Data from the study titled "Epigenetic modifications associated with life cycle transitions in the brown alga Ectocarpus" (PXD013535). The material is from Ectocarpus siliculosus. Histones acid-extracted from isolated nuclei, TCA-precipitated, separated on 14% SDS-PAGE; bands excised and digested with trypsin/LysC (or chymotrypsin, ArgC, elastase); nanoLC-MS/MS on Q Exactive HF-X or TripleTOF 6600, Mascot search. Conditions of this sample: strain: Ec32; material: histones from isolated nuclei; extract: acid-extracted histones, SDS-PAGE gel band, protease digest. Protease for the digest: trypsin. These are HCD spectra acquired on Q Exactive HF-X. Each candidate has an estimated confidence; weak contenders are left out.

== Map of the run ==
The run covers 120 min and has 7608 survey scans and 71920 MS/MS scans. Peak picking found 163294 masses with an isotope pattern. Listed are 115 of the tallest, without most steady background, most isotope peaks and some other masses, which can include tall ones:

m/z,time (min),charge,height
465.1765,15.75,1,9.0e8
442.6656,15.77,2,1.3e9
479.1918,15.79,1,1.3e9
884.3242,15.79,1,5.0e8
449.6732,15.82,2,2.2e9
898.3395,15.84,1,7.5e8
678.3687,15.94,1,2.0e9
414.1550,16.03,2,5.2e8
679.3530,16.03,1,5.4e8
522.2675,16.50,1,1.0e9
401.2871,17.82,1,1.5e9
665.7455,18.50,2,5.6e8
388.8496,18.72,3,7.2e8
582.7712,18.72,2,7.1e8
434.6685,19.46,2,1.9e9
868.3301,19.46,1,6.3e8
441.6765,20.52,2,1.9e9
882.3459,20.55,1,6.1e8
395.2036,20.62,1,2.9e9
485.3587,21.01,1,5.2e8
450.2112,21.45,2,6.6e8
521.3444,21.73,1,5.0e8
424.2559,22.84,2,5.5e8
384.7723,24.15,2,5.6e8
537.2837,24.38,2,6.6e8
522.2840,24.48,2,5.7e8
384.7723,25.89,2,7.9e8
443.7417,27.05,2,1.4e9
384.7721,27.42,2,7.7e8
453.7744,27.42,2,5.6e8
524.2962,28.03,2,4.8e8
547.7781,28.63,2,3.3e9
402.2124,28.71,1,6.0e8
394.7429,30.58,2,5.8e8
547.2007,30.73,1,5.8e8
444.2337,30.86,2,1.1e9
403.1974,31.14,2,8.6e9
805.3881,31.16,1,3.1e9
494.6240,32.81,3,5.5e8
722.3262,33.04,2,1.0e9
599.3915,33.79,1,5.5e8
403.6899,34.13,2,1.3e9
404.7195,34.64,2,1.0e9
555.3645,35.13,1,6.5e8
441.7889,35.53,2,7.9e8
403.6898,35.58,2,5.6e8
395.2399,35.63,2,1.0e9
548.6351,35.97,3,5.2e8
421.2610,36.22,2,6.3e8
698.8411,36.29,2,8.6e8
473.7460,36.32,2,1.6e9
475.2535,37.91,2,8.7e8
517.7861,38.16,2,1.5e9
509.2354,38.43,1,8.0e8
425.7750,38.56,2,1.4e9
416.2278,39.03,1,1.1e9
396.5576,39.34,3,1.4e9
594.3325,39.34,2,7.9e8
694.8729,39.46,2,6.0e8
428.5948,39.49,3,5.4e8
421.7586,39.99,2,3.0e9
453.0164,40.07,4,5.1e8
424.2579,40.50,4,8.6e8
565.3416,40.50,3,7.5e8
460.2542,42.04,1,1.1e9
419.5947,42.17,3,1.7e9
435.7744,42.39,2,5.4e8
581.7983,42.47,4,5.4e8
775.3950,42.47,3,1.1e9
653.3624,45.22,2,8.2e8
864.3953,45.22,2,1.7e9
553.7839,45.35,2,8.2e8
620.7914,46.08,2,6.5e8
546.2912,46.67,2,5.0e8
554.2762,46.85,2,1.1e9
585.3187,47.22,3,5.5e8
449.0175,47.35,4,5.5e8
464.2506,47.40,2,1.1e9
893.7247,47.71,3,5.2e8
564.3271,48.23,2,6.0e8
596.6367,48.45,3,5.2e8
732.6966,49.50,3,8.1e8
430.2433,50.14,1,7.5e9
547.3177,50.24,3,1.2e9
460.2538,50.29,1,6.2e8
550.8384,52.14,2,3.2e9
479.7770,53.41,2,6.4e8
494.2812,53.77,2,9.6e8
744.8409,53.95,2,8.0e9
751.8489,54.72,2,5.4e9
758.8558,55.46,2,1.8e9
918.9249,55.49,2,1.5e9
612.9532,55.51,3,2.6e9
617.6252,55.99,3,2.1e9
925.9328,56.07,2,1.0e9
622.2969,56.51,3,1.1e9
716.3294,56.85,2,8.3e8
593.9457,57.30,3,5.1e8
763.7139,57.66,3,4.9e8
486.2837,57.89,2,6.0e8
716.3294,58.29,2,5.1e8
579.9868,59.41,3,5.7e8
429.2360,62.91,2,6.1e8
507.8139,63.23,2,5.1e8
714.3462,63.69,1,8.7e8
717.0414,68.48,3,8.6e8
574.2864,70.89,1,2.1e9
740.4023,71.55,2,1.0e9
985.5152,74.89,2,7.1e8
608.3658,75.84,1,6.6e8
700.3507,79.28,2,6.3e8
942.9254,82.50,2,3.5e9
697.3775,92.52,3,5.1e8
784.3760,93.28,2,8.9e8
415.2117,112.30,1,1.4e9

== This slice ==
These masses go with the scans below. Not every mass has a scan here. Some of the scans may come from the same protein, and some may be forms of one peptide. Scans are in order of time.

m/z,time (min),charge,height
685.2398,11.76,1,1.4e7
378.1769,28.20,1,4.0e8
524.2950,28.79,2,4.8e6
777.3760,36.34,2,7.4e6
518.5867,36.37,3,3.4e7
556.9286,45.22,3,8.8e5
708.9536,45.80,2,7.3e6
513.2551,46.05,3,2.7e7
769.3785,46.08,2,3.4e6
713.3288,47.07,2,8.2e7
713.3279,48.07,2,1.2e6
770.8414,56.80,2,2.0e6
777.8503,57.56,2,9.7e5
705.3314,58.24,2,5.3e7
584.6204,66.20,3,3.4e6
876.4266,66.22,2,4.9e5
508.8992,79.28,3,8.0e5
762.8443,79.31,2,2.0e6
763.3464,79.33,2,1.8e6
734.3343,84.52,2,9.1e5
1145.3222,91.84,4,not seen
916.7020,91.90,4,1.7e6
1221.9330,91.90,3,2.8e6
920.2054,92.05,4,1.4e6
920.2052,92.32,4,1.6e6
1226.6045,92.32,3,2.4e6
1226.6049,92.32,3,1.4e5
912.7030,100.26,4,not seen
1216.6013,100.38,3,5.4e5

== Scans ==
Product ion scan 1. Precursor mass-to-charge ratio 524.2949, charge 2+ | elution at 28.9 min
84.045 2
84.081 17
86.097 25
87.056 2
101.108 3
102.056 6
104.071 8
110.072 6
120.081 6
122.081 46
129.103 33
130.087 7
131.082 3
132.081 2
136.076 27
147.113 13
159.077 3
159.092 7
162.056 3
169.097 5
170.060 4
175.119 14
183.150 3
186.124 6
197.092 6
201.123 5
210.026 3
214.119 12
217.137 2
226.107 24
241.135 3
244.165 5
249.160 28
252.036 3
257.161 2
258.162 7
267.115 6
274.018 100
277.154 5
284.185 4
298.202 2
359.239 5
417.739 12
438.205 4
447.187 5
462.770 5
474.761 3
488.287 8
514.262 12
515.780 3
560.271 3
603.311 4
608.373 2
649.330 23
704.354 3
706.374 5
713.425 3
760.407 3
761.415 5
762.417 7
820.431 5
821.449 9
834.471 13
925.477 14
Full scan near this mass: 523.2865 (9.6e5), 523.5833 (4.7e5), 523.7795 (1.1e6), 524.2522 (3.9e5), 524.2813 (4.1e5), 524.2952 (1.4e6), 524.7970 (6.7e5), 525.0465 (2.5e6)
Plausible peptides: no confident match

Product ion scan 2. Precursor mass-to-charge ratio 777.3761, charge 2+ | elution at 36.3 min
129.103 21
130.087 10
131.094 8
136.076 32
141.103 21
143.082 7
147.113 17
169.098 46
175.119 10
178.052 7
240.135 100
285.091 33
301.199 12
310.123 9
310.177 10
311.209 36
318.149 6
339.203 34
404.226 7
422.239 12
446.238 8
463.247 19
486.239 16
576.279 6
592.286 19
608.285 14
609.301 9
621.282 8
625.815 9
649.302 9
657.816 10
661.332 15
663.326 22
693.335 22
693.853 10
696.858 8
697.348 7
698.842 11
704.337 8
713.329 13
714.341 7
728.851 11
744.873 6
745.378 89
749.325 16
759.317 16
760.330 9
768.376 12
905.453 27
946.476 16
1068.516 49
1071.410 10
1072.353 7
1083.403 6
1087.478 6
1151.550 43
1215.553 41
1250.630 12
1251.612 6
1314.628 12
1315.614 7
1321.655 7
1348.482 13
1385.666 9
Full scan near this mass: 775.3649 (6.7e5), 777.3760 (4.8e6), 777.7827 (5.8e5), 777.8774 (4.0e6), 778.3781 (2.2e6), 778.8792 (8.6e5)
Plausible peptides:
#1 PAAVM(+15.99)YELAEC(+57.02)RK (0.99)
From: Ribulose bisphosphate carboxylase small subunit (rbcS, P24395)
Ions assigned:
129.103	y1-H2O
130.087	y1-NH3
136.076	imm. Y
141.103	a2
143.082	int AA
147.113	y1
169.098	b2
240.135	b3
311.209	a4
318.149	int AVM(+15.99)
339.203	b4
422.239	b5-CH4SO
463.247	y3
486.239	b5
576.279	y9-CH4SO++
592.286	y4
608.285	y9++
625.815	y10-CH4SO++
649.302	b6
657.816	y10++
661.332	y11-CH4SO++
663.326	y5
693.335	y11++
728.851	y12++
745.378	prec-CH4SO++
760.330	b7-H2O
768.376	prec-H2O++
905.453	y7
1068.516	y8
1151.550	y9-CH4SO
1215.553	y9
1250.630	y10-CH4SO
1314.628	y10
1321.655	y11-CH4SO
1385.666	y11

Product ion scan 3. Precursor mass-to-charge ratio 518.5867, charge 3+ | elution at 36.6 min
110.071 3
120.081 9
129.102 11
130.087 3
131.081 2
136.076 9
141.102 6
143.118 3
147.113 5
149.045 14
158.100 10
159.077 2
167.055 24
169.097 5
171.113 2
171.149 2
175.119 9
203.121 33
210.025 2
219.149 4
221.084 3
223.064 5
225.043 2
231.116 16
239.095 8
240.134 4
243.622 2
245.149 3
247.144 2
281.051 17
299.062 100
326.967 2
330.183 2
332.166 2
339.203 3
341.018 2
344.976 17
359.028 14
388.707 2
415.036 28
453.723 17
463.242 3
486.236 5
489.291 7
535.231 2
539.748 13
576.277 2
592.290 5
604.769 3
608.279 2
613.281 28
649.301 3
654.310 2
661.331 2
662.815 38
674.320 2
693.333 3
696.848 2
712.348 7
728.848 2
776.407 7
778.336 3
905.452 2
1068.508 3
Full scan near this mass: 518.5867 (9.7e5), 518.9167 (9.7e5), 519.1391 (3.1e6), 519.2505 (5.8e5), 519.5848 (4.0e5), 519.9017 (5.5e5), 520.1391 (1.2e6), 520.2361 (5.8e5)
Same neutral mass as scan 2, at another charge and at about the same time. Recurring here: that scan's y1, y3, y4, y7, y8, y9++, y11++ and y12++.
Plausible peptides:
#1 PAAVM(+15.99)YELAEC(+57.02)RK (0.90)
From: Ribulose bisphosphate carboxylase small subunit (rbcS, P24395)
Ions assigned:
129.102	y1-H2O
130.087	y1-NH3
136.076	imm. Y
141.102	a2
147.113	y1
169.097	b2
240.134	b3
332.166	y5++
339.203	b4
388.707	y6++
463.242	y3
486.236	b5
576.277	y9-CH4SO++
592.290	y4
608.279	y9++
649.301	b6
661.331	y11-CH4SO++
693.333	y11++
696.848	y12-CH4SO++
728.848	y12++
776.407	y6
778.336	b7
905.452	y7
1068.508	y8

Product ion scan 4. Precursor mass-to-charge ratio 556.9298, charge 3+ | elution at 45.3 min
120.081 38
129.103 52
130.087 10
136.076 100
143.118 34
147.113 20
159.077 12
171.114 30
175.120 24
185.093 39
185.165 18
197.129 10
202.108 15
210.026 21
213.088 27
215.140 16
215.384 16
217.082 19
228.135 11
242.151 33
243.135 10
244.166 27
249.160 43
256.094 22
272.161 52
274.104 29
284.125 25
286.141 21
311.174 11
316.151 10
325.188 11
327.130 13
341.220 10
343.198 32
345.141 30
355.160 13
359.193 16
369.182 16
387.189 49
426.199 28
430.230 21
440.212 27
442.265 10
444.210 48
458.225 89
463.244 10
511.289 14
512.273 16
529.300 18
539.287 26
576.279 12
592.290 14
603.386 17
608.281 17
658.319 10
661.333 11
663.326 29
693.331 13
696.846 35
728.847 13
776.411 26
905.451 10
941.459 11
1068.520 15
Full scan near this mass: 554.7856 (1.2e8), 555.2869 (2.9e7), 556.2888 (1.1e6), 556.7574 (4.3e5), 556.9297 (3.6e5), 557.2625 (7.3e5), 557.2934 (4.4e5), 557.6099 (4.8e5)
Relative to scan 3, this peptide measures about 115.03 Da heavier. Shared peaks include scan 3's y3, y4, y6, y7, y8, y9++, y11++ and y12++. Shifted by that mass: scan 3's b2 to 284.125 (b3 here), b3 to 355.160 (b4 here).
Plausible peptides:
#1 DPAAVM(+15.99)YELAEC(+57.02)RK (0.99)
From: Ribulose bisphosphate carboxylase small subunit (rbcS, P24395)
Ions assigned:
129.103	y1-H2O
130.087	y1-NH3
136.076	imm. Y
147.113	y1
185.093	a2
213.088	b2
242.151	int AAV
284.125	b3
355.160	b4
463.244	y3
576.279	y9-CH4SO++
592.290	y4
608.281	y9++
661.333	y11-CH4SO++
663.326	y5
693.331	y11++
728.847	y12++
776.411	y6
905.451	y7
1068.520	y8

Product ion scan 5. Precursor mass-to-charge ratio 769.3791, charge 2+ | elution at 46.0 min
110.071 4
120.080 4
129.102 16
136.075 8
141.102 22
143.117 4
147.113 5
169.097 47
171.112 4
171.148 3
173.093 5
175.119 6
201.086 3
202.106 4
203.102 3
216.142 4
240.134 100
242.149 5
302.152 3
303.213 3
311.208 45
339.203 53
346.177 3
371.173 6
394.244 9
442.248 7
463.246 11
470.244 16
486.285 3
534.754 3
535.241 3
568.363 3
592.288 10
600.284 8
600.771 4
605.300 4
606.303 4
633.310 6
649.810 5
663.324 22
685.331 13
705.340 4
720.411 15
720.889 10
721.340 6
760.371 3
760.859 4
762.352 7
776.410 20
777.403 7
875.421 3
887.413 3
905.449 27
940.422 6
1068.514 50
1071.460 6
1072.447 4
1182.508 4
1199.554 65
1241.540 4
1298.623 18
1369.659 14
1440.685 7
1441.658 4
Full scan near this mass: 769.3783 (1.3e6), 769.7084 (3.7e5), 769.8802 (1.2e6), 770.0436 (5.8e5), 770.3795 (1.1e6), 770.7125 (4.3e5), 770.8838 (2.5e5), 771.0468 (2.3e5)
Compared with scan 2, the neutral mass is about 15.99 Da lighter. The peaks in common include that scan's b3, b4, y1, y3, y4, y5, y7 and y8. Shifted by that mass, divided by the ion's charge: scan 2's b5 to 470.244, b6 to 633.310, y9 to 1199.554, y9++ to 600.284, y10 to 1298.623.
Plausible peptides:
#1 PAAVMYELAEC(+57.02)RK (0.99)
From: Ribulose bisphosphate carboxylase small subunit (rbcS, P24395)
Ions assigned:
129.102	y1-H2O
136.075	imm. Y
141.102	a2
143.117	int AV-CO
147.113	y1
169.097	b2
171.112	int AV
173.093	int AE-CO
201.086	int AE
240.134	b3
242.149	int AAV
302.152	int AVM
303.213	y2
311.208	a4
339.203	b4
442.248	a5
463.246	y3
470.244	b5
534.754	y8++
592.288	y4
600.284	y9++
633.310	b6
649.810	y10++
663.324	y5
685.331	y11++
760.371	prec-H2O++
760.859	prec-NH3++
762.352	b7
776.410	y6
905.449	y7
1068.514	y8
1199.554	y9
1298.623	y10
1369.659	y11
1440.685	y12

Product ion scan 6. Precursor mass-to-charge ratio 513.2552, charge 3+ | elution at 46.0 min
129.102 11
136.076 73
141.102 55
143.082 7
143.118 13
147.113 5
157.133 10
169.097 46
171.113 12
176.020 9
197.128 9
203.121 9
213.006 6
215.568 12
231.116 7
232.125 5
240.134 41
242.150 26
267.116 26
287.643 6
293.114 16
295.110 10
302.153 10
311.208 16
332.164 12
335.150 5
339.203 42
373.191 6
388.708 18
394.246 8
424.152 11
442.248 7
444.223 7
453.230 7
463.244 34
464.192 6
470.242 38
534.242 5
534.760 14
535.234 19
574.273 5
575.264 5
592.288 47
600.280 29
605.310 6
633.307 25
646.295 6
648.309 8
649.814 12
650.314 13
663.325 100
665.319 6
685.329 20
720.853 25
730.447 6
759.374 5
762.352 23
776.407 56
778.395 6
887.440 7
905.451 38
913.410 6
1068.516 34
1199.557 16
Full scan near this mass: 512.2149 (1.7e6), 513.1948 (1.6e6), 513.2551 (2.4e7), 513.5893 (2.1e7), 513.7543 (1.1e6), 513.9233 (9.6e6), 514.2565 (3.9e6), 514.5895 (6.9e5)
The same neutral mass as scan 5, in a different charge state and at about the same time. Shared peaks include that scan's y6, y7, y8, y8++, y9, y9++, y10++ and y11++.
Plausible peptides:
#1 PAAVMYELAEC(+57.02)RK (0.99)
From: Ribulose bisphosphate carboxylase small subunit (rbcS, P24395)
Ions assigned:
129.102	y1-H2O
136.076	imm. Y
141.102	a2
143.082	int AA
143.118	int AV-CO
147.113	y1
169.097	b2
171.113	int AV
203.121	int VM-CO
231.116	int VM
232.125	y3++
240.134	b3
242.150	int AAV
267.116	int MY-CO
287.643	y4-H2O++
293.114	int YE
295.110	int MY
302.153	int AVM
311.208	a4
332.164	y5++
339.203	b4
373.191	int AAVM
388.708	y6++
424.152	int MYE
442.248	a5
444.223	y7-H2O++
453.230	y7++
463.244	y3
470.242	b5
534.760	y8++
574.273	y4-H2O
575.264	y4-NH3
592.288	y4
600.280	y9++
605.310	a6
633.307	b6
646.295	y5-NH3
649.814	y10++
650.314	y10++ M+1
663.325	y5
685.329	y11++
720.853	y12++
762.352	b7
776.407	y6
887.440	y7-H2O
905.451	y7
1068.516	y8
1199.557	y9

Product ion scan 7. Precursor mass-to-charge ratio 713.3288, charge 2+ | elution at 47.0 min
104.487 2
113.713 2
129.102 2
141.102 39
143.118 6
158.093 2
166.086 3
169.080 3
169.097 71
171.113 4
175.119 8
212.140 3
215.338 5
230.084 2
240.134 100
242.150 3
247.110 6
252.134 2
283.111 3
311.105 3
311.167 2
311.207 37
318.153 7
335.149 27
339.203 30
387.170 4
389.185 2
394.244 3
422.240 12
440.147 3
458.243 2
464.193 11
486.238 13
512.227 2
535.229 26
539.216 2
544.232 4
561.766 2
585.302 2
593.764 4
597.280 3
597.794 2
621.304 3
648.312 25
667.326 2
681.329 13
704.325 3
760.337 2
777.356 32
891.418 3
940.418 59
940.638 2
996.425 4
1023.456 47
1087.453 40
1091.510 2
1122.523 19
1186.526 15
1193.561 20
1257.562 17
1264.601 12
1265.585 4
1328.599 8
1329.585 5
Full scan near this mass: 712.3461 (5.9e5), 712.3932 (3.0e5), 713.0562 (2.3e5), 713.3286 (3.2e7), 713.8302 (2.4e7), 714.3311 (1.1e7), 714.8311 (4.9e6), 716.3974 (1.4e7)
Against scan 2, the neutral mass is about 128.09 Da lighter. The peaks in common include that scan's b2, b3, b4 and b5. Moved by the same mass: that scan's y3 to 335.149 (y2 here), y4 to 464.193 (y3 here), y5 to 535.229 (y4 here), y7 to 777.356 (y6 here), y8 to 940.418 (y7 here).
Plausible peptides:
#1 PAAVM(+15.99)YELAEC(+57.02)R (0.99)
From: Ribulose bisphosphate carboxylase small subunit (rbcS, P24395)
Ions assigned:
141.102	a2
143.118	int AV-CO
158.093	y1-NH3
169.097	b2
171.113	int AV
175.119	y1
212.140	a3
240.134	b3
242.150	int AAV
247.110	int VM(+15.99)
283.111	int M(+15.99)Y-CO
311.105	int M(+15.99)Y
311.207	a4
335.149	y2
339.203	b4
389.185	y6++
422.240	b5-CH4SO
440.147	int M(+15.99)YE
458.243	a5
464.193	y3
486.238	b5
535.229	y4
539.216	int VM(+15.99)YE
544.232	y8++
561.766	y9-CH4SO++
585.302	b6-CH4SO
593.764	y9++
648.312	y5
681.329	prec-CH4SO++
704.325	prec-H2O++
760.337	b7-H2O
777.356	y6
891.418	b8
940.418	y7
1023.456	y8-CH4SO
1087.453	y8
1091.510	b10
1122.523	y9-CH4SO
1186.526	y9
1193.561	y10-CH4SO
1257.562	y10
1264.601	y11-CH4SO
1328.599	y11

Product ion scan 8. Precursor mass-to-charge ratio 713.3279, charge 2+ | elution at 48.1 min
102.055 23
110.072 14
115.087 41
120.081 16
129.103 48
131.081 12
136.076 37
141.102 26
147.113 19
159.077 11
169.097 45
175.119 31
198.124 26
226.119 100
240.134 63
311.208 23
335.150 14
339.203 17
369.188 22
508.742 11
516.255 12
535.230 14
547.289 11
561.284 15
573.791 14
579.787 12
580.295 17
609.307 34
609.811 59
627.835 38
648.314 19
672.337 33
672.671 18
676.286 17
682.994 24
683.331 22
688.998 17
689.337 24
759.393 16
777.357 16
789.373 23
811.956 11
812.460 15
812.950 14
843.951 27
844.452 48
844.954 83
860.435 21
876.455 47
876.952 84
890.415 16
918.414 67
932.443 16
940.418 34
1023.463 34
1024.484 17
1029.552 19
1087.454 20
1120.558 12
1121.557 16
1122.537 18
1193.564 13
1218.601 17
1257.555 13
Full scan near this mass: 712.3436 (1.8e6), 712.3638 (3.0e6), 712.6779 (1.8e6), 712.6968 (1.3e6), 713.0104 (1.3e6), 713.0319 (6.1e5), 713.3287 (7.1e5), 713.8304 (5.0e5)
Same precursor as scan 7. The peaks in common include scan 7's y1, y2, y4, y5, y6, y7, y8 and y10.
Plausible peptides:
#1 PAAVM(+15.99)YELAEC(+57.02)R (0.99)
From: Ribulose bisphosphate carboxylase small subunit (rbcS, P24395)
Ions assigned:
102.055	imm. E
136.076	imm. Y
141.102	a2
169.097	b2
175.119	y1
240.134	b3
311.208	a4
335.150	y2
339.203	b4
535.230	y4
648.314	y5
777.357	y6
940.418	y7
1023.463	y8-CH4SO
1087.454	y8
1193.564	y10-CH4SO
1257.555	y10

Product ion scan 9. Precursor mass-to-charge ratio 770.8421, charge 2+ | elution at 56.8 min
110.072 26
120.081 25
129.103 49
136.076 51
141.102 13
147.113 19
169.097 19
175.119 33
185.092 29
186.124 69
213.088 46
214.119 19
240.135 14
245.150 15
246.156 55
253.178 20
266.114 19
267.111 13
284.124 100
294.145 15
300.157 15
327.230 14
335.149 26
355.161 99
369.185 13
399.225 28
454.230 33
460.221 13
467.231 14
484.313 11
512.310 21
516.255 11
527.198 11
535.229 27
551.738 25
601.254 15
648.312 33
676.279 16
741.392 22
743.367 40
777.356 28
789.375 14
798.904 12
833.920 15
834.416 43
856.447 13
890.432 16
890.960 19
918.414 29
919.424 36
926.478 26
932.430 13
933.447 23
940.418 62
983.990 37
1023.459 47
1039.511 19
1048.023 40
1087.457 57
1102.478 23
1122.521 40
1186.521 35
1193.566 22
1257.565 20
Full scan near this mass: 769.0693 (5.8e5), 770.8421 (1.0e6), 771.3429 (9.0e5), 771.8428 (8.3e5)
Compared with scan 7, the neutral mass is about 115.03 Da heavier. Shared peaks include scan 7's y2, y4, y5, y6, y7, y8, y9 and y10. Shifted by that mass: scan 7's b2 to 284.124 (b3 here), b3 to 355.161 (b4 here), b4 to 454.230 (b5 here).
Plausible peptides:
#1 DPAAVM(+15.99)YELAEC(+57.02)R (0.99)
From: Ribulose bisphosphate carboxylase small subunit (rbcS, P24395)
Ions assigned:
136.076	imm. Y
175.119	y1
185.092	a2
213.088	b2
240.135	int PAA
266.114	b3-H2O
284.124	b3
335.149	y2
355.161	b4
454.230	b5
535.229	y4
648.312	y5
777.356	y6
940.418	y7
1023.459	y8-CH4SO
1087.457	y8
1122.521	y9-CH4SO
1186.521	y9
1193.566	y10-CH4SO
1257.565	y10

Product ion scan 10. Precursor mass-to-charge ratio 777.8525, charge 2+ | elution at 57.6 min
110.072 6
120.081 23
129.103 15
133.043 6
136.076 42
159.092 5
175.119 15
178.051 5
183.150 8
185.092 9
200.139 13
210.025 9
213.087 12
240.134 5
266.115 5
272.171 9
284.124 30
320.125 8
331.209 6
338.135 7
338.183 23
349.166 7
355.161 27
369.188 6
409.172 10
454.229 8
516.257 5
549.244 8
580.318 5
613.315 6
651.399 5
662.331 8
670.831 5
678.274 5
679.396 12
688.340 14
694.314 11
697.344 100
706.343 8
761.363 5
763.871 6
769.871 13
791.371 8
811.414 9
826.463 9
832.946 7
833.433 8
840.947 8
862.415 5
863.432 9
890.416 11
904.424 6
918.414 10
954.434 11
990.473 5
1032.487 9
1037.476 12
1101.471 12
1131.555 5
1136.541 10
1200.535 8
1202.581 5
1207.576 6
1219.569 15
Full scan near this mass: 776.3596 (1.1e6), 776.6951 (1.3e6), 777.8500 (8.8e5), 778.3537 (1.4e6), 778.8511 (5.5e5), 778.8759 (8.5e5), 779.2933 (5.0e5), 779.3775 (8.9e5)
Relative to scan 9, the neutral mass is about 14.02 Da heavier. Shared peaks include scan 9's b2, b3, b4 and b5. Moved by the same mass: that scan's y2 to 349.166, y4 to 549.244, y5 to 662.331, y6 to 791.371, y7 to 954.434.
Plausible peptides:
#1 DPAAVM(+15.99)YELAEC(+57.02)R(+14.02) (0.95)
From: Ribulose bisphosphate carboxylase small subunit (rbcS, P24395)
Ions assigned:
133.043	imm. C(cam)
136.076	imm. Y
185.092	a2
213.087	b2
240.134	int PAA
266.115	b3-H2O
284.124	b3
349.166	y2
355.161	b4
454.229	b5
549.244	y4
662.331	y5
791.371	y6
954.434	y7
1037.476	y8-CH4SO
1101.471	y8
1136.541	y9-CH4SO
1200.535	y9
1207.576	y10-CH4SO

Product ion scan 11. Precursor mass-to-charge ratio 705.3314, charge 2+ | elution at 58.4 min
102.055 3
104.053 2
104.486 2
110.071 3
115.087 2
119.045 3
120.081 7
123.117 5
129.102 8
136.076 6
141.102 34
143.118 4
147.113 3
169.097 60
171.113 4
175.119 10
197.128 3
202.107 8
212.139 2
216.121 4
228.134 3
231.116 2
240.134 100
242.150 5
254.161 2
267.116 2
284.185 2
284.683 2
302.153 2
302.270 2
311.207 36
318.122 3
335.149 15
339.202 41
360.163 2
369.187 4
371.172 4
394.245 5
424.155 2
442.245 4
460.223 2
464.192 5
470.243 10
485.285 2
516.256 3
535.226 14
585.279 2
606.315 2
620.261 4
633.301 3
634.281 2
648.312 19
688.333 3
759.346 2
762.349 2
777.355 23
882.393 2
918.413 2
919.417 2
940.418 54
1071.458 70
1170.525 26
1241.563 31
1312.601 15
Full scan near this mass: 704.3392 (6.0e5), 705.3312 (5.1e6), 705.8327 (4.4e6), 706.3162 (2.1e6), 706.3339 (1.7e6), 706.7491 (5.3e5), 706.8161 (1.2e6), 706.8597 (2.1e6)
Against scan 8, this peptide measures about 15.99 Da lighter. The peaks in common include scan 8's b3, b4, y1, y2, y4, y5, y6 and y7. Shifted by that mass: scan 8's y8 to 1071.458, y10 to 1241.563.
Plausible peptides:
#1 PAAVMYELAEC(+57.02)R (0.99)
From: Ribulose bisphosphate carboxylase small subunit (rbcS, P24395)
Ions assigned:
102.055	imm. E
104.053	imm. M
136.076	imm. Y
141.102	a2
143.118	int AV-CO
169.097	b2
171.113	int AV
175.119	y1
212.139	a3
231.116	int VM
240.134	b3
242.150	int AAV
302.153	int AVM
311.207	a4
318.122	y2-NH3
335.149	y2
339.202	b4
424.155	int MYE
442.245	a5
464.192	y3
470.243	b5
535.226	y4
633.301	b6
648.312	y5
759.346	y6-H2O
762.349	b7
777.355	y6
940.418	y7
1071.458	y8
1170.525	y9
1241.563	y10
1312.601	y11

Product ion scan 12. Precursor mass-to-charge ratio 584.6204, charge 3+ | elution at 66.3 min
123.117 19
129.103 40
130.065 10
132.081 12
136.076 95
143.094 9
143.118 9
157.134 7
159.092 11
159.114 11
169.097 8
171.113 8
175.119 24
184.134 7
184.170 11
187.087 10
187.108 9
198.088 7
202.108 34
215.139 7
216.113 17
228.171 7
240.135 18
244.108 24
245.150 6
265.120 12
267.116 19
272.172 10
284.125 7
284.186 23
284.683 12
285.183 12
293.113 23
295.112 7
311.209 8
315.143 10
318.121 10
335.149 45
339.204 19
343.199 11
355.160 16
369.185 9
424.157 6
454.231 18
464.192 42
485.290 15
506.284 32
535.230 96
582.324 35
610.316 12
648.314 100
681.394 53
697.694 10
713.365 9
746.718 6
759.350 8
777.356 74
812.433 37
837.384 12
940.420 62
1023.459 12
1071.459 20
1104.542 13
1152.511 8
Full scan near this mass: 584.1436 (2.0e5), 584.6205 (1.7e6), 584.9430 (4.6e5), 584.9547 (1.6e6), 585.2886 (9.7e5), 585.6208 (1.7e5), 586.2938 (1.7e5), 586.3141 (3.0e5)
Relative to scan 11, the neutral mass is about 342.19 Da heavier. Shared peaks include that scan's y1, y2, y3, y4, y5, y6, y7 and y8. Moved by the same mass: that scan's b3 to 582.324 (b6 here), b4 to 681.394 (b7 here), b5 to 812.433 (b8 here), b7 to 1104.542 (b10 here).
Plausible peptides:
#1 VKDPAAVMYELAEC(+57.02)R (0.98)
From: Ribulose bisphosphate carboxylase small subunit (rbcS, P24395)
Ions assigned:
136.076	imm. Y
143.118	int AV-CO
169.097	int PA
171.113	int AV
175.119	y1
228.171	b2
240.135	int PAA
265.120	int YE-CO
267.116	int MY-CO
284.125	int DPA
293.113	int YE
295.112	int MY
318.121	y2-NH3
335.149	y2
339.204	int PAAV
343.199	b3
355.160	int DPAA
424.157	int MYE
464.192	y3
535.230	y4
582.324	b6
648.314	y5
681.394	b7
759.350	y6-H2O
777.356	y6
812.433	b8
940.420	y7
1071.459	y8
1104.542	b10
1152.511	y9-H2O

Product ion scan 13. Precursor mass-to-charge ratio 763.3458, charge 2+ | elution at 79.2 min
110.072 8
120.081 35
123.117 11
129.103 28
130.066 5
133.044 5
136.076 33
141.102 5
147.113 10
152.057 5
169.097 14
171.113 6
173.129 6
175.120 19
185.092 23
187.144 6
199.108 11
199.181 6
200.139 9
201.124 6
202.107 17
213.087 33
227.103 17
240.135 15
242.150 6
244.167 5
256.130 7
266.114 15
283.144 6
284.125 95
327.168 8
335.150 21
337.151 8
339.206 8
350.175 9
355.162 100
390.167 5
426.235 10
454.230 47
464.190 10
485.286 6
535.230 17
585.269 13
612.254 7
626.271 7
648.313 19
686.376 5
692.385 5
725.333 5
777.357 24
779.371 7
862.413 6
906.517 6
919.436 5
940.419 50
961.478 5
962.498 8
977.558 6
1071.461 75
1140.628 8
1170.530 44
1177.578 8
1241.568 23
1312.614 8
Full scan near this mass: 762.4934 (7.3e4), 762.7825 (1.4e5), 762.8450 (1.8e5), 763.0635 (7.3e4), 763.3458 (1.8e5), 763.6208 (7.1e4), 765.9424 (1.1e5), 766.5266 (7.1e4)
Plausible peptides:
#1 DPAAVMYELAEC(+57.02)R with an M+1 precursor (0.99)
From: Ribulose bisphosphate carboxylase small subunit (rbcS, P24395)
Ions assigned:
133.044	imm. C(cam)
136.076	imm. Y
141.102	int PA-CO
169.097	int PA
171.113	int AV
175.120	y1
185.092	a2
213.087	b2
240.135	int PAA
242.150	int AAV
256.130	a3
266.114	b3-H2O
284.125	b3
327.168	a4
335.150	y2
337.151	b4-H2O
339.206	int PAAV
355.162	b4
426.235	a5
454.230	b5
464.190	y3
535.230	y4
585.269	b6
648.313	y5
777.357	y6
940.419	y7
1071.461	y8
1170.530	y9
1241.568	y10
1312.614	y11

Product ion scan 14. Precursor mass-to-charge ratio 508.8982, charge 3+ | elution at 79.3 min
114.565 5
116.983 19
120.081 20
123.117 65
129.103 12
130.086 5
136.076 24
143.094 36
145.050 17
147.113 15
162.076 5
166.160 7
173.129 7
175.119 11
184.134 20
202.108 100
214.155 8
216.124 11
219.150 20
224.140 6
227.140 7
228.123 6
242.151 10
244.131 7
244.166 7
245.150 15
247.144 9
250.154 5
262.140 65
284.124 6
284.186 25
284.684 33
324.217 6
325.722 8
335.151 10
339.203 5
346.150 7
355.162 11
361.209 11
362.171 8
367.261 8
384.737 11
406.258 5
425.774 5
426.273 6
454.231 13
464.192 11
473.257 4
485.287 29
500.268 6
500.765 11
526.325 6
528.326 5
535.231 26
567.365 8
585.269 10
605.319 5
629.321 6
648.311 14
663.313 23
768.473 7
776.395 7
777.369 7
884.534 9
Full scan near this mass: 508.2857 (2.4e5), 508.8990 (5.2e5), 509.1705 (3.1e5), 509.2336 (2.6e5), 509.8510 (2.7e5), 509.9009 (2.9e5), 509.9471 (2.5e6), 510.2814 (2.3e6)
Relative to scan 9, this peptide measures about 16.00 Da lighter. The peaks in common include that scan's b3, b4, b5, y1, y2, y4 and y5.
Plausible peptides:
#1 DPAAVMYELAEC(+57.02)R (0.99)
From: Ribulose bisphosphate carboxylase small subunit (rbcS, P24395)
Ions assigned:
136.076	imm. Y
175.119	y1
284.124	b3
335.151	y2
355.162	b4
454.231	b5
464.192	y3
535.231	y4
585.269	b6
648.311	y5

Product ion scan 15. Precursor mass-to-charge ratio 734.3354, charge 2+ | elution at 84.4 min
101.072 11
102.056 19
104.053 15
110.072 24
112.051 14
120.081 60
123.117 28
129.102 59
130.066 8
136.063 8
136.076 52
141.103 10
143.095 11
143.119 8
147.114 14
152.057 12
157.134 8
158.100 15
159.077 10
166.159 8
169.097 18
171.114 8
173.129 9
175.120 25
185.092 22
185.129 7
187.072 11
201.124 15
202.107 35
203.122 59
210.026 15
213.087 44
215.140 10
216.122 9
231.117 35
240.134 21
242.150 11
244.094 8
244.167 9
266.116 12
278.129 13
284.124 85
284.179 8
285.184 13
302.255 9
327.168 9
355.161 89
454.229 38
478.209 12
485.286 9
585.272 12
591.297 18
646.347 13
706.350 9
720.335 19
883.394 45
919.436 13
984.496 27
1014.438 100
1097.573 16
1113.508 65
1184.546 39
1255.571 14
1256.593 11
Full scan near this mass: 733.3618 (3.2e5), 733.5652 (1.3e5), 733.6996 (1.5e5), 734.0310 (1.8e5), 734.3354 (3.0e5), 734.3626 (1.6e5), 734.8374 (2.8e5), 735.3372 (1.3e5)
Relative to scan 14, this peptide measures about 57.02 Da lighter. Shared peaks include that scan's b3, b4, b5, b6 and y1. Shifted by that mass: that scan's y2 to 278.129, y4 to 478.209, y5 to 591.297.
Plausible peptides:
#1 DPAAVMYELAECR (0.99)
From: Ribulose bisphosphate carboxylase small subunit (rbcS, P24395)
Ions assigned:
102.056	imm. E
104.053	imm. M
136.076	imm. Y
141.103	int PA-CO
143.119	int AV-CO
157.134	int LA-CO
169.097	int PA
171.114	int AV
175.120	y1
185.092	a2
185.129	int LA
203.122	int VM-CO
213.087	b2
231.117	int VM
240.134	int PAA
242.150	int AAV
266.116	b3-H2O
278.129	y2
284.124	b3
327.168	a4
355.161	b4
454.229	b5
478.209	y4
585.272	b6
591.297	y5
720.335	y6
883.394	y7
1014.438	y8
1113.508	y9
1184.546	y10
1255.571	y11

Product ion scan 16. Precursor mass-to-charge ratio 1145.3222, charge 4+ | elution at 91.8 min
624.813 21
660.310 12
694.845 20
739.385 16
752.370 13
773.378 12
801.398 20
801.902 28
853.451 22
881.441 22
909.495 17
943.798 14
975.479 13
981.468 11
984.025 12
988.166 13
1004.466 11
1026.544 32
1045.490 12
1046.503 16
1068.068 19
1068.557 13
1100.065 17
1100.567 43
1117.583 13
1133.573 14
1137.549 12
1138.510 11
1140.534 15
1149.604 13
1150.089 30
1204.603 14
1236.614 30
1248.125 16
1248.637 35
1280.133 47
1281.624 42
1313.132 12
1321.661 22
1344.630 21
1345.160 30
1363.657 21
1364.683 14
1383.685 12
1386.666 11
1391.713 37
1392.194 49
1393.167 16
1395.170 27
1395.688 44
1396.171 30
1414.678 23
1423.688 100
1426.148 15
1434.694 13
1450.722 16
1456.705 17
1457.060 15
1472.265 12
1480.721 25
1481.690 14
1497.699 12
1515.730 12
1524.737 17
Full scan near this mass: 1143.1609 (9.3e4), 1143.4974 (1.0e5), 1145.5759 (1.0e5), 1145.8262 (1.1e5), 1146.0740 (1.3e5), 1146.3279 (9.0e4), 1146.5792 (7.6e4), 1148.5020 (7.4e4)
Plausible peptides:
#1 VNPEGYIK(+14.02)INAFDASIGTESC(+57.02)VM(+15.99)SFIVQRPITEPGFYLER (0.30)
#2 VNPEGYIKINAFDASIGTESC(+57.02)VM(+15.99)SFIVQR(+14.02)PITEPGFYLER (0.25)
#3 other (0.45)
Too few site-determining ions to place the modification firmly.
From: Ribulose bisphosphate carboxylase small subunit (rbcS, P24395), if the peptide is right
Ions assigned for the first candidate:
660.310	b6
739.385	y12++
773.378	b7
881.441	y7
909.495	y15++
1026.544	y17++
1068.068	y18-CH4SO++
1100.065	y18++
1100.567	y18++ M+1
1149.604	y19++
1321.661	y11

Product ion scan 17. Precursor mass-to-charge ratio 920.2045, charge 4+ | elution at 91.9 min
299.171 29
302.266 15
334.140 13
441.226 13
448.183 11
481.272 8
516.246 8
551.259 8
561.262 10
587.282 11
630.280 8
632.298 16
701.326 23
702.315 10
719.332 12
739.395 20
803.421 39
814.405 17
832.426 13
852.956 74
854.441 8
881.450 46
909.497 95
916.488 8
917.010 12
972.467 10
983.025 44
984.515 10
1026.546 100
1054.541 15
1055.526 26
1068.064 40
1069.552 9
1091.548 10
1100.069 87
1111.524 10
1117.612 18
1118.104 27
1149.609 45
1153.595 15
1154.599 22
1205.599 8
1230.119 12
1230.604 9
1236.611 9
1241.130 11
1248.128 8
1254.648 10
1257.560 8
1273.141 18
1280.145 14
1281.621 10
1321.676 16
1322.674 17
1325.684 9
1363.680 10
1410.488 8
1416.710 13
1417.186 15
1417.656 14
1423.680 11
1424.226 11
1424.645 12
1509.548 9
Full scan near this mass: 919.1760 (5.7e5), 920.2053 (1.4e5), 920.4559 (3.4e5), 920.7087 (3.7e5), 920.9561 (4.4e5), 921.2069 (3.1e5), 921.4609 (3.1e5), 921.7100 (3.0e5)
Plausible peptides:
#1 INAFDASIGTE(+14.02)SC(+57.02)VM(+15.99)SFIVQRPITEPGFYLER (0.99)
From: Ribulose bisphosphate carboxylase small subunit (rbcS, P24395)
Ions assigned:
299.171	b3
334.140	int AFD
441.226	y7++
448.183	int NAFD
561.262	b5
632.298	b6
701.326	b7-H2O
702.315	b7-NH3
719.332	b7
739.395	y12++
803.421	y13++
814.405	b8-H2O
832.426	b8
852.956	y14++
881.450	y7
909.497	y15++
972.467	b10-H2O
983.025	y16++
1026.546	y17++
1068.064	y18-CH4SO++
1091.548	y18-NH3++
1100.069	y18++
1111.524	y9
1149.609	y19++
1241.130	y21-CH4SO++
1273.141	y21++
1321.676	y11
1322.674	y11 M+1
1423.680	y24++

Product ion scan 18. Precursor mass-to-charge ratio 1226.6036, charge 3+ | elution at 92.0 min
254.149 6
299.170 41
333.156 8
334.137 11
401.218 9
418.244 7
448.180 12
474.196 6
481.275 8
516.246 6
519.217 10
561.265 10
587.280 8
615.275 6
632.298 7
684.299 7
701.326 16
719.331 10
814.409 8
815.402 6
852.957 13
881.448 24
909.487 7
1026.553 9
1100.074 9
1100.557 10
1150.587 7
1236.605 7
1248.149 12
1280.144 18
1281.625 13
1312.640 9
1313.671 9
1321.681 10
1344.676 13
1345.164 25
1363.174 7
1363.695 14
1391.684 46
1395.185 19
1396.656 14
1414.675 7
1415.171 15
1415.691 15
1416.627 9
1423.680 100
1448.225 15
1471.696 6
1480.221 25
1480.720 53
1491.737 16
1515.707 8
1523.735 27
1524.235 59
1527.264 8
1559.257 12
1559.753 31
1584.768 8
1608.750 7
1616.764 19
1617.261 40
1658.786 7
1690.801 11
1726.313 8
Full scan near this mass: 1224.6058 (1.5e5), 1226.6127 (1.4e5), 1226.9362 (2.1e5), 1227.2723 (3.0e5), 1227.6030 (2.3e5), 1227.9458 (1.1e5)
Same neutral mass as scan 17, in a different charge state and at about the same time. A modification may sit on another residue here, which would move the fragments between the two sites. Shared peaks include that scan's b3, b5, b6, b7, y7, y11 and y24++.
Plausible peptides:
#1 INAFDASIGTESC(+57.02)VM(+15.99)SFIVQR(+14.02)PITEPGFYLER (0.90)
From: Ribulose bisphosphate carboxylase small subunit (rbcS, P24395)
Ions assigned:
299.170	b3
333.156	int NAF
334.137	int AFD
448.180	int NAFD
561.265	b5
615.275	b6-NH3
632.298	b6
701.326	b7-H2O
719.331	b7
814.409	b8-H2O
815.402	b8-NH3
881.448	y7
1236.605	y20++
1280.144	y21++
1321.681	y11
1344.676	y22++
1363.174	y23-CH4SO++
1391.684	y24-CH4SO++
1395.185	y23++
1414.675	y24-H2O++
1415.171	y24-NH3++
1423.680	y24++
1448.225	y25-CH4SO++
1471.696	y25-NH3++
1480.221	y25++
1480.720	y25++ M+1
1491.737	y26-CH4SO++
1523.735	y26++
1524.235	y26++ M+1
1527.264	y27-CH4SO++
1559.257	y27++
1559.753	y27++ M+1
1584.768	y28-CH4SO++
1616.764	y28++
1617.261	y28++ M+1

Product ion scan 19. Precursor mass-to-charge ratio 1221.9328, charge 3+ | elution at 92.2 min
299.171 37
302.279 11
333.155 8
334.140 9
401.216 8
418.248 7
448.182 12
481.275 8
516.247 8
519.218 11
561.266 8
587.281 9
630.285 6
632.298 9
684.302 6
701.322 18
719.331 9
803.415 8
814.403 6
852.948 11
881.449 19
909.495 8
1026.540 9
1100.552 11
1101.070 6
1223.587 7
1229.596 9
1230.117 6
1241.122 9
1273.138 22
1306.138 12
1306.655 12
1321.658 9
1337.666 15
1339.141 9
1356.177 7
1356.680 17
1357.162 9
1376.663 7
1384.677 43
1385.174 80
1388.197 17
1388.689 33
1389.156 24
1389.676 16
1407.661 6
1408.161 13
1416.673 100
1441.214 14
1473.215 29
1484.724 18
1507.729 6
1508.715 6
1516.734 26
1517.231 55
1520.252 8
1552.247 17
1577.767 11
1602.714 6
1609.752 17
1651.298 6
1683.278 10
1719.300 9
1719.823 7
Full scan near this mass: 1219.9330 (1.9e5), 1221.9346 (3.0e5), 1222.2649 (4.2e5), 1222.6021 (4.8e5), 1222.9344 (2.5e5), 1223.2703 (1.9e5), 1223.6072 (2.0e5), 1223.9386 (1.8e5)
Against scan 17, the neutral mass is about 14.01 Da lighter. The peaks in common include scan 17's b7, y7, y11, y13++, y14++, y15++, y17++ and y21++. Moved by the same mass, divided by the ion's charge: scan 17's y24++ to 1416.673.
Plausible peptides:
#1 INAFDASIGTESC(+57.02)VM(+15.99)SFIVQRPITEPGFYLER (0.99)
From: Ribulose bisphosphate carboxylase small subunit (rbcS, P24395)
Ions assigned:
299.171	b3
333.155	int NAF
334.140	int AFD
448.182	int NAFD
561.266	b5
632.298	b6
701.322	b7-H2O
719.331	b7
803.415	y13++
814.403	b8-H2O
852.948	y14++
881.449	y7
909.495	y15++
1026.540	y17++
1229.596	y20++
1241.122	y21-CH4SO++
1273.138	y21++
1321.658	y11
1337.666	y22++
1384.677	y24-CH4SO++
1385.174	y24-CH4SO++ M+1
1388.197	y23++
1388.689	y23++ M+1
1407.661	y24-H2O++
1408.161	y24-NH3++
1416.673	y24++
1441.214	y25-CH4SO++
1473.215	y25++
1507.729	y26-H2O++
1516.734	y26++
1517.231	y26++ M+1
1520.252	y27-CH4SO++
1552.247	y27++
1577.767	y28-CH4SO++
1609.752	y28++
1651.298	y29-CH4SO++
1683.278	y29++

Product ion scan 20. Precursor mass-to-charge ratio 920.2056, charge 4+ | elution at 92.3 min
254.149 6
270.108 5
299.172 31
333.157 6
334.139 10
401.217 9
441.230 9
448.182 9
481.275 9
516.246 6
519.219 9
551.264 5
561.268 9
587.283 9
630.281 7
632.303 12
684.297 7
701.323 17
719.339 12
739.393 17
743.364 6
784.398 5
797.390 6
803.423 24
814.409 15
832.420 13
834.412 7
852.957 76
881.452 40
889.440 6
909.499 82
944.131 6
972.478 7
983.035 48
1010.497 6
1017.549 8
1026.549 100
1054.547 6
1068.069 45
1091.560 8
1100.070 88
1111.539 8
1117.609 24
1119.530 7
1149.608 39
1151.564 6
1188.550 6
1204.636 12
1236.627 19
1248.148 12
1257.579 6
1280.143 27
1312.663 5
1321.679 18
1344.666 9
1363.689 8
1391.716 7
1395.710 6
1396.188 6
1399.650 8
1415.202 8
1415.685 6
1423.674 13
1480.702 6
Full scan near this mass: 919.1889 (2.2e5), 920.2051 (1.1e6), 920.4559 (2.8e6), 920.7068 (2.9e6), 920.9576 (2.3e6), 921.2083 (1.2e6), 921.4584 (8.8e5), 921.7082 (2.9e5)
The same neutral mass as scan 18, at another charge and at about the same time. A modification may sit on another residue here, which would move the fragments between the two sites. Shared peaks include that scan's b3, b5, b6, b7, y7, y11 and y22++.
Plausible peptides:
#1 INAFDASIGTE(+14.02)SC(+57.02)VM(+15.99)SFIVQRPITEPGFYLER (0.99)
From: Ribulose bisphosphate carboxylase small subunit (rbcS, P24395)
Ions assigned:
299.172	b3
333.157	int NAF
334.139	int AFD
441.230	y7++
448.182	int NAFD
561.268	b5
632.303	b6
701.323	b7-H2O
719.339	b7
739.393	y12++
784.398	y6
803.423	y13++
814.409	b8-H2O
832.420	b8
852.957	y14++
881.452	y7
889.440	b9
909.499	y15++
972.478	b10-H2O
983.035	y16++
1010.497	y8
1017.549	y17-H2O++
1026.549	y17++
1068.069	y18-CH4SO++
1091.560	y18-NH3++
1100.070	y18++
1111.539	y9
1117.609	y19-CH4SO++
1149.608	y19++
1312.663	y22-CH4SO++
1321.679	y11
1344.666	y22++

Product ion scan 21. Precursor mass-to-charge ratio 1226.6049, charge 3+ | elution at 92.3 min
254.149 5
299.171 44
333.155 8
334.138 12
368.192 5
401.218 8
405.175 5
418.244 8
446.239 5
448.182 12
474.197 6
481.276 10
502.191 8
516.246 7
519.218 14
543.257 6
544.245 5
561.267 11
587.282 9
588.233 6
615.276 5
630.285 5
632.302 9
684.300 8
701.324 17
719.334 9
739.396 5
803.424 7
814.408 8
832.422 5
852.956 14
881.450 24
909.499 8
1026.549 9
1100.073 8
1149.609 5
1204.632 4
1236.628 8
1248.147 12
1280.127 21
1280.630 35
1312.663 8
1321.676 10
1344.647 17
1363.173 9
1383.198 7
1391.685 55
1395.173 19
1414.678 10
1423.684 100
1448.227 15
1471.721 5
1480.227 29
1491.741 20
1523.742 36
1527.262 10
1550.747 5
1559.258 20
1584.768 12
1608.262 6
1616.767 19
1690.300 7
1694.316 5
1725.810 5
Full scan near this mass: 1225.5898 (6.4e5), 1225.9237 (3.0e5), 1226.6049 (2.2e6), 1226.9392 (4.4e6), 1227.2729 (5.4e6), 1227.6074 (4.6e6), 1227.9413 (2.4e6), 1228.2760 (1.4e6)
Same neutral mass as scan 20, in a different charge state and at about the same time. A modification may sit on another residue here, which would move the fragments between the two sites. Recurring here: that scan's b3, b5, b6, b7, b8, y7, y11 and y22++.
Plausible peptides:
#1 INAFDASIGTESC(+57.02)VM(+15.99)SFIVQR(+14.02)PITEPGFYLER (0.85)
#2 other (0.15)
From: Ribulose bisphosphate carboxylase small subunit (rbcS, P24395)
Ions assigned:
299.171	b3
333.155	int NAF
334.138	int AFD
405.175	int AFDA
418.244	a4
446.239	b4
448.182	int NAFD
543.257	b5-H2O
544.245	b5-NH3
561.267	b5
615.276	b6-NH3
632.302	b6
701.324	b7-H2O
719.334	b7
814.408	b8-H2O
832.422	b8
881.450	y7
1236.628	y20++
1280.127	y21++
1280.630	y21++ M+1
1321.676	y11
1344.647	y22++
1363.173	y23-CH4SO++
1391.685	y24-CH4SO++
1395.173	y23++
1414.678	y24-H2O++
1423.684	y24++
1448.227	y25-CH4SO++
1471.721	y25-NH3++
1480.227	y25++
1491.741	y26-CH4SO++
1523.742	y26++
1527.262	y27-CH4SO++
1550.747	y27-NH3++
1559.258	y27++
1584.768	y28-CH4SO++
1608.262	y28-NH3++
1616.767	y28++
1690.300	y29++
1725.810	y30++

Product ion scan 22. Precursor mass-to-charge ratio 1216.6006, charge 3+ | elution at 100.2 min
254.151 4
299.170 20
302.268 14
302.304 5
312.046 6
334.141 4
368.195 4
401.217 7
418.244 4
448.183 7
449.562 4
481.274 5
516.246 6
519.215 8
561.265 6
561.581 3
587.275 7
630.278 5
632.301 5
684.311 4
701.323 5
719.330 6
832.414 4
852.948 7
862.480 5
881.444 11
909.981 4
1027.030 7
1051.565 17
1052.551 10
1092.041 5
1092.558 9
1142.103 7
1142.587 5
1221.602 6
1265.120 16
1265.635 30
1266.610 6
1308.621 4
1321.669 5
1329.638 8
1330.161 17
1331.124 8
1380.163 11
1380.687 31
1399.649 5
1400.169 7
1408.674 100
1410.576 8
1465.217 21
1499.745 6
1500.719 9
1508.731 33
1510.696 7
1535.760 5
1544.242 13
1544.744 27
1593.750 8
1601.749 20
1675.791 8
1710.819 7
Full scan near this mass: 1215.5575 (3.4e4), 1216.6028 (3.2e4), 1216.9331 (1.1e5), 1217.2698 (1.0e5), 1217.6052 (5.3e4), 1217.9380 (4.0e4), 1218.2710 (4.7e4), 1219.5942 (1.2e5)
Compared with scan 19, this peptide measures about 16.00 Da lighter. Shared peaks include scan 19's b3, b5, b6, b7, y7, y11 and y14++. Moved by the same mass, divided by the ion's charge: that scan's y20++ to 1221.602, y21++ to 1265.120, y24++ to 1408.674, y25++ to 1465.217, y26++ to 1508.731.
Plausible peptides:
#1 INAFDASIGTESC(+57.02)VMSFIVQRPITEPGFYLER (0.90)
From: Ribulose bisphosphate carboxylase small subunit (rbcS, P24395)
Ions assigned:
299.170	b3
561.265	b5
632.301	b6
701.323	b7-H2O
719.330	b7
832.414	b8
852.948	y14++
881.444	y7
1092.041	y18++
1221.602	y20++
1265.120	y21++
1321.669	y11
1329.638	y22++
1380.163	y23++
1399.649	y24-H2O++
1400.169	y24-NH3++
1408.674	y24++
1465.217	y25++
1499.745	y26-H2O++
1508.731	y26++
1535.760	y27-NH3++
1544.242	y27++
1544.744	y27++ M+1
1601.749	y28++
1710.819	y30++

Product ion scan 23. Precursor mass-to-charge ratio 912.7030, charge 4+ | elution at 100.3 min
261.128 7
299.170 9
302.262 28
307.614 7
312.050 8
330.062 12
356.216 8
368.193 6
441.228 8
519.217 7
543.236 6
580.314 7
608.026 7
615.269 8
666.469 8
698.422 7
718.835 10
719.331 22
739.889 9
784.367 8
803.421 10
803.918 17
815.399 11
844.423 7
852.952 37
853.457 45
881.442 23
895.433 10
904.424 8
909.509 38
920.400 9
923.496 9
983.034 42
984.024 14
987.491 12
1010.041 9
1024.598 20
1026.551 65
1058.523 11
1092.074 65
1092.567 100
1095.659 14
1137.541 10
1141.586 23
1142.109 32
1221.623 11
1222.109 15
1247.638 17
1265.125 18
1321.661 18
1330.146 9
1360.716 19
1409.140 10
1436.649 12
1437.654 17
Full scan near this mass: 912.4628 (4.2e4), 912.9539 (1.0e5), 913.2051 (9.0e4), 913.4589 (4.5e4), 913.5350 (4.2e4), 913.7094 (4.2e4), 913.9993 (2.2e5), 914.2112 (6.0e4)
The same neutral mass as scan 22, at another charge and at about the same time. The peaks in common include that scan's b3, b7, y7, y11, y14++, y20++ and y21++.
Plausible peptides:
#1 INAFDASIGTESC(+57.02)VMSFIVQRPITEPGFYLER (0.90)
From: Ribulose bisphosphate carboxylase small subunit (rbcS, P24395)
Ions assigned:
299.170	b3
441.228	y7++
580.314	y4
615.269	b6-NH3
719.331	b7
803.421	y13++
803.918	y13++ M+1
815.399	b8-NH3
852.952	y14++
853.457	y14++ M+1
881.442	y7
909.509	y15++
983.034	y16++
1026.551	y17++
1092.074	y18++
1092.567	y18++ M+1
1141.586	y19++
1221.623	y20++
1265.125	y21++
1321.661	y11

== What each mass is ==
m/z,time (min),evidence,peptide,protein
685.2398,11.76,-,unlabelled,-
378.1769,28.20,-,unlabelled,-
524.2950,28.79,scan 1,unlabelled,-
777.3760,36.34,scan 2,PAAVM(+15.99)YELAEC(+57.02)RK,rbcS
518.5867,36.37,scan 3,PAAVM(+15.99)YELAEC(+57.02)RK,rbcS
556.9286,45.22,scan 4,DPAAVM(+15.99)YELAEC(+57.02)RK,rbcS
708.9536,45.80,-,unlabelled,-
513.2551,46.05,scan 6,PAAVMYELAEC(+57.02)RK,rbcS
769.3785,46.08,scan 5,PAAVMYELAEC(+57.02)RK,rbcS
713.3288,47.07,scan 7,PAAVM(+15.99)YELAEC(+57.02)R,rbcS
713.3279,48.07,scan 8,PAAVM(+15.99)YELAEC(+57.02)R,rbcS
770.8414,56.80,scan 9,DPAAVM(+15.99)YELAEC(+57.02)R,rbcS
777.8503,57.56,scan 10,DPAAVM(+15.99)YELAEC(+57.02)R(+14.02),rbcS
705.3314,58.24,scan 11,PAAVMYELAEC(+57.02)R,rbcS
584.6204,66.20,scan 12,VKDPAAVMYELAEC(+57.02)R,rbcS
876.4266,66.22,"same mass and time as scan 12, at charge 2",VKDPAAVMYELAEC(+57.02)R,rbcS
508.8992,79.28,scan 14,DPAAVMYELAEC(+57.02)R,rbcS
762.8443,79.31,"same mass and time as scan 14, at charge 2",DPAAVMYELAEC(+57.02)R,rbcS
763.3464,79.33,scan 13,DPAAVMYELAEC(+57.02)R with an M+1 precursor,rbcS
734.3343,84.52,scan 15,DPAAVMYELAECR,rbcS
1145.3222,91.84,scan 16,VNPEGYIK(+14.02)INAFDASIGTESC(+57.02)VM(+15.99)SFIVQRPITEPGFYLER (only a guess),"rbcS, if the peptide is right"
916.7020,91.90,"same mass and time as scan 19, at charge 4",INAFDASIGTESC(+57.02)VM(+15.99)SFIVQRPITEPGFYLER,rbcS
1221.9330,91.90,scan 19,INAFDASIGTESC(+57.02)VM(+15.99)SFIVQRPITEPGFYLER,rbcS
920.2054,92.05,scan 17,INAFDASIGTE(+14.02)SC(+57.02)VM(+15.99)SFIVQRPITEPGFYLER,rbcS
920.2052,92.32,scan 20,INAFDASIGTE(+14.02)SC(+57.02)VM(+15.99)SFIVQRPITEPGFYLER,rbcS
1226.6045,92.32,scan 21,INAFDASIGTESC(+57.02)VM(+15.99)SFIVQR(+14.02)PITEPGFYLER,rbcS
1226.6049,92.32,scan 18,INAFDASIGTESC(+57.02)VM(+15.99)SFIVQR(+14.02)PITEPGFYLER,rbcS
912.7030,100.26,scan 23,INAFDASIGTESC(+57.02)VMSFIVQRPITEPGFYLER,rbcS
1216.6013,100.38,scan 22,INAFDASIGTESC(+57.02)VMSFIVQRPITEPGFYLER,rbcS

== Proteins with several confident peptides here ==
- Scans 2, 3, 4, 5, 6, 7, 8, 9, 10, 11, 12, 13, 14, 15, 17, 18, 19, 20, 21, 22 and 23: 6 peptides of Ribulose bisphosphate carboxylase small subunit (rbcS, P24395). These scans cover residues 58-73 and 82-113 of its 139 residues. Scan 16 may belong here too.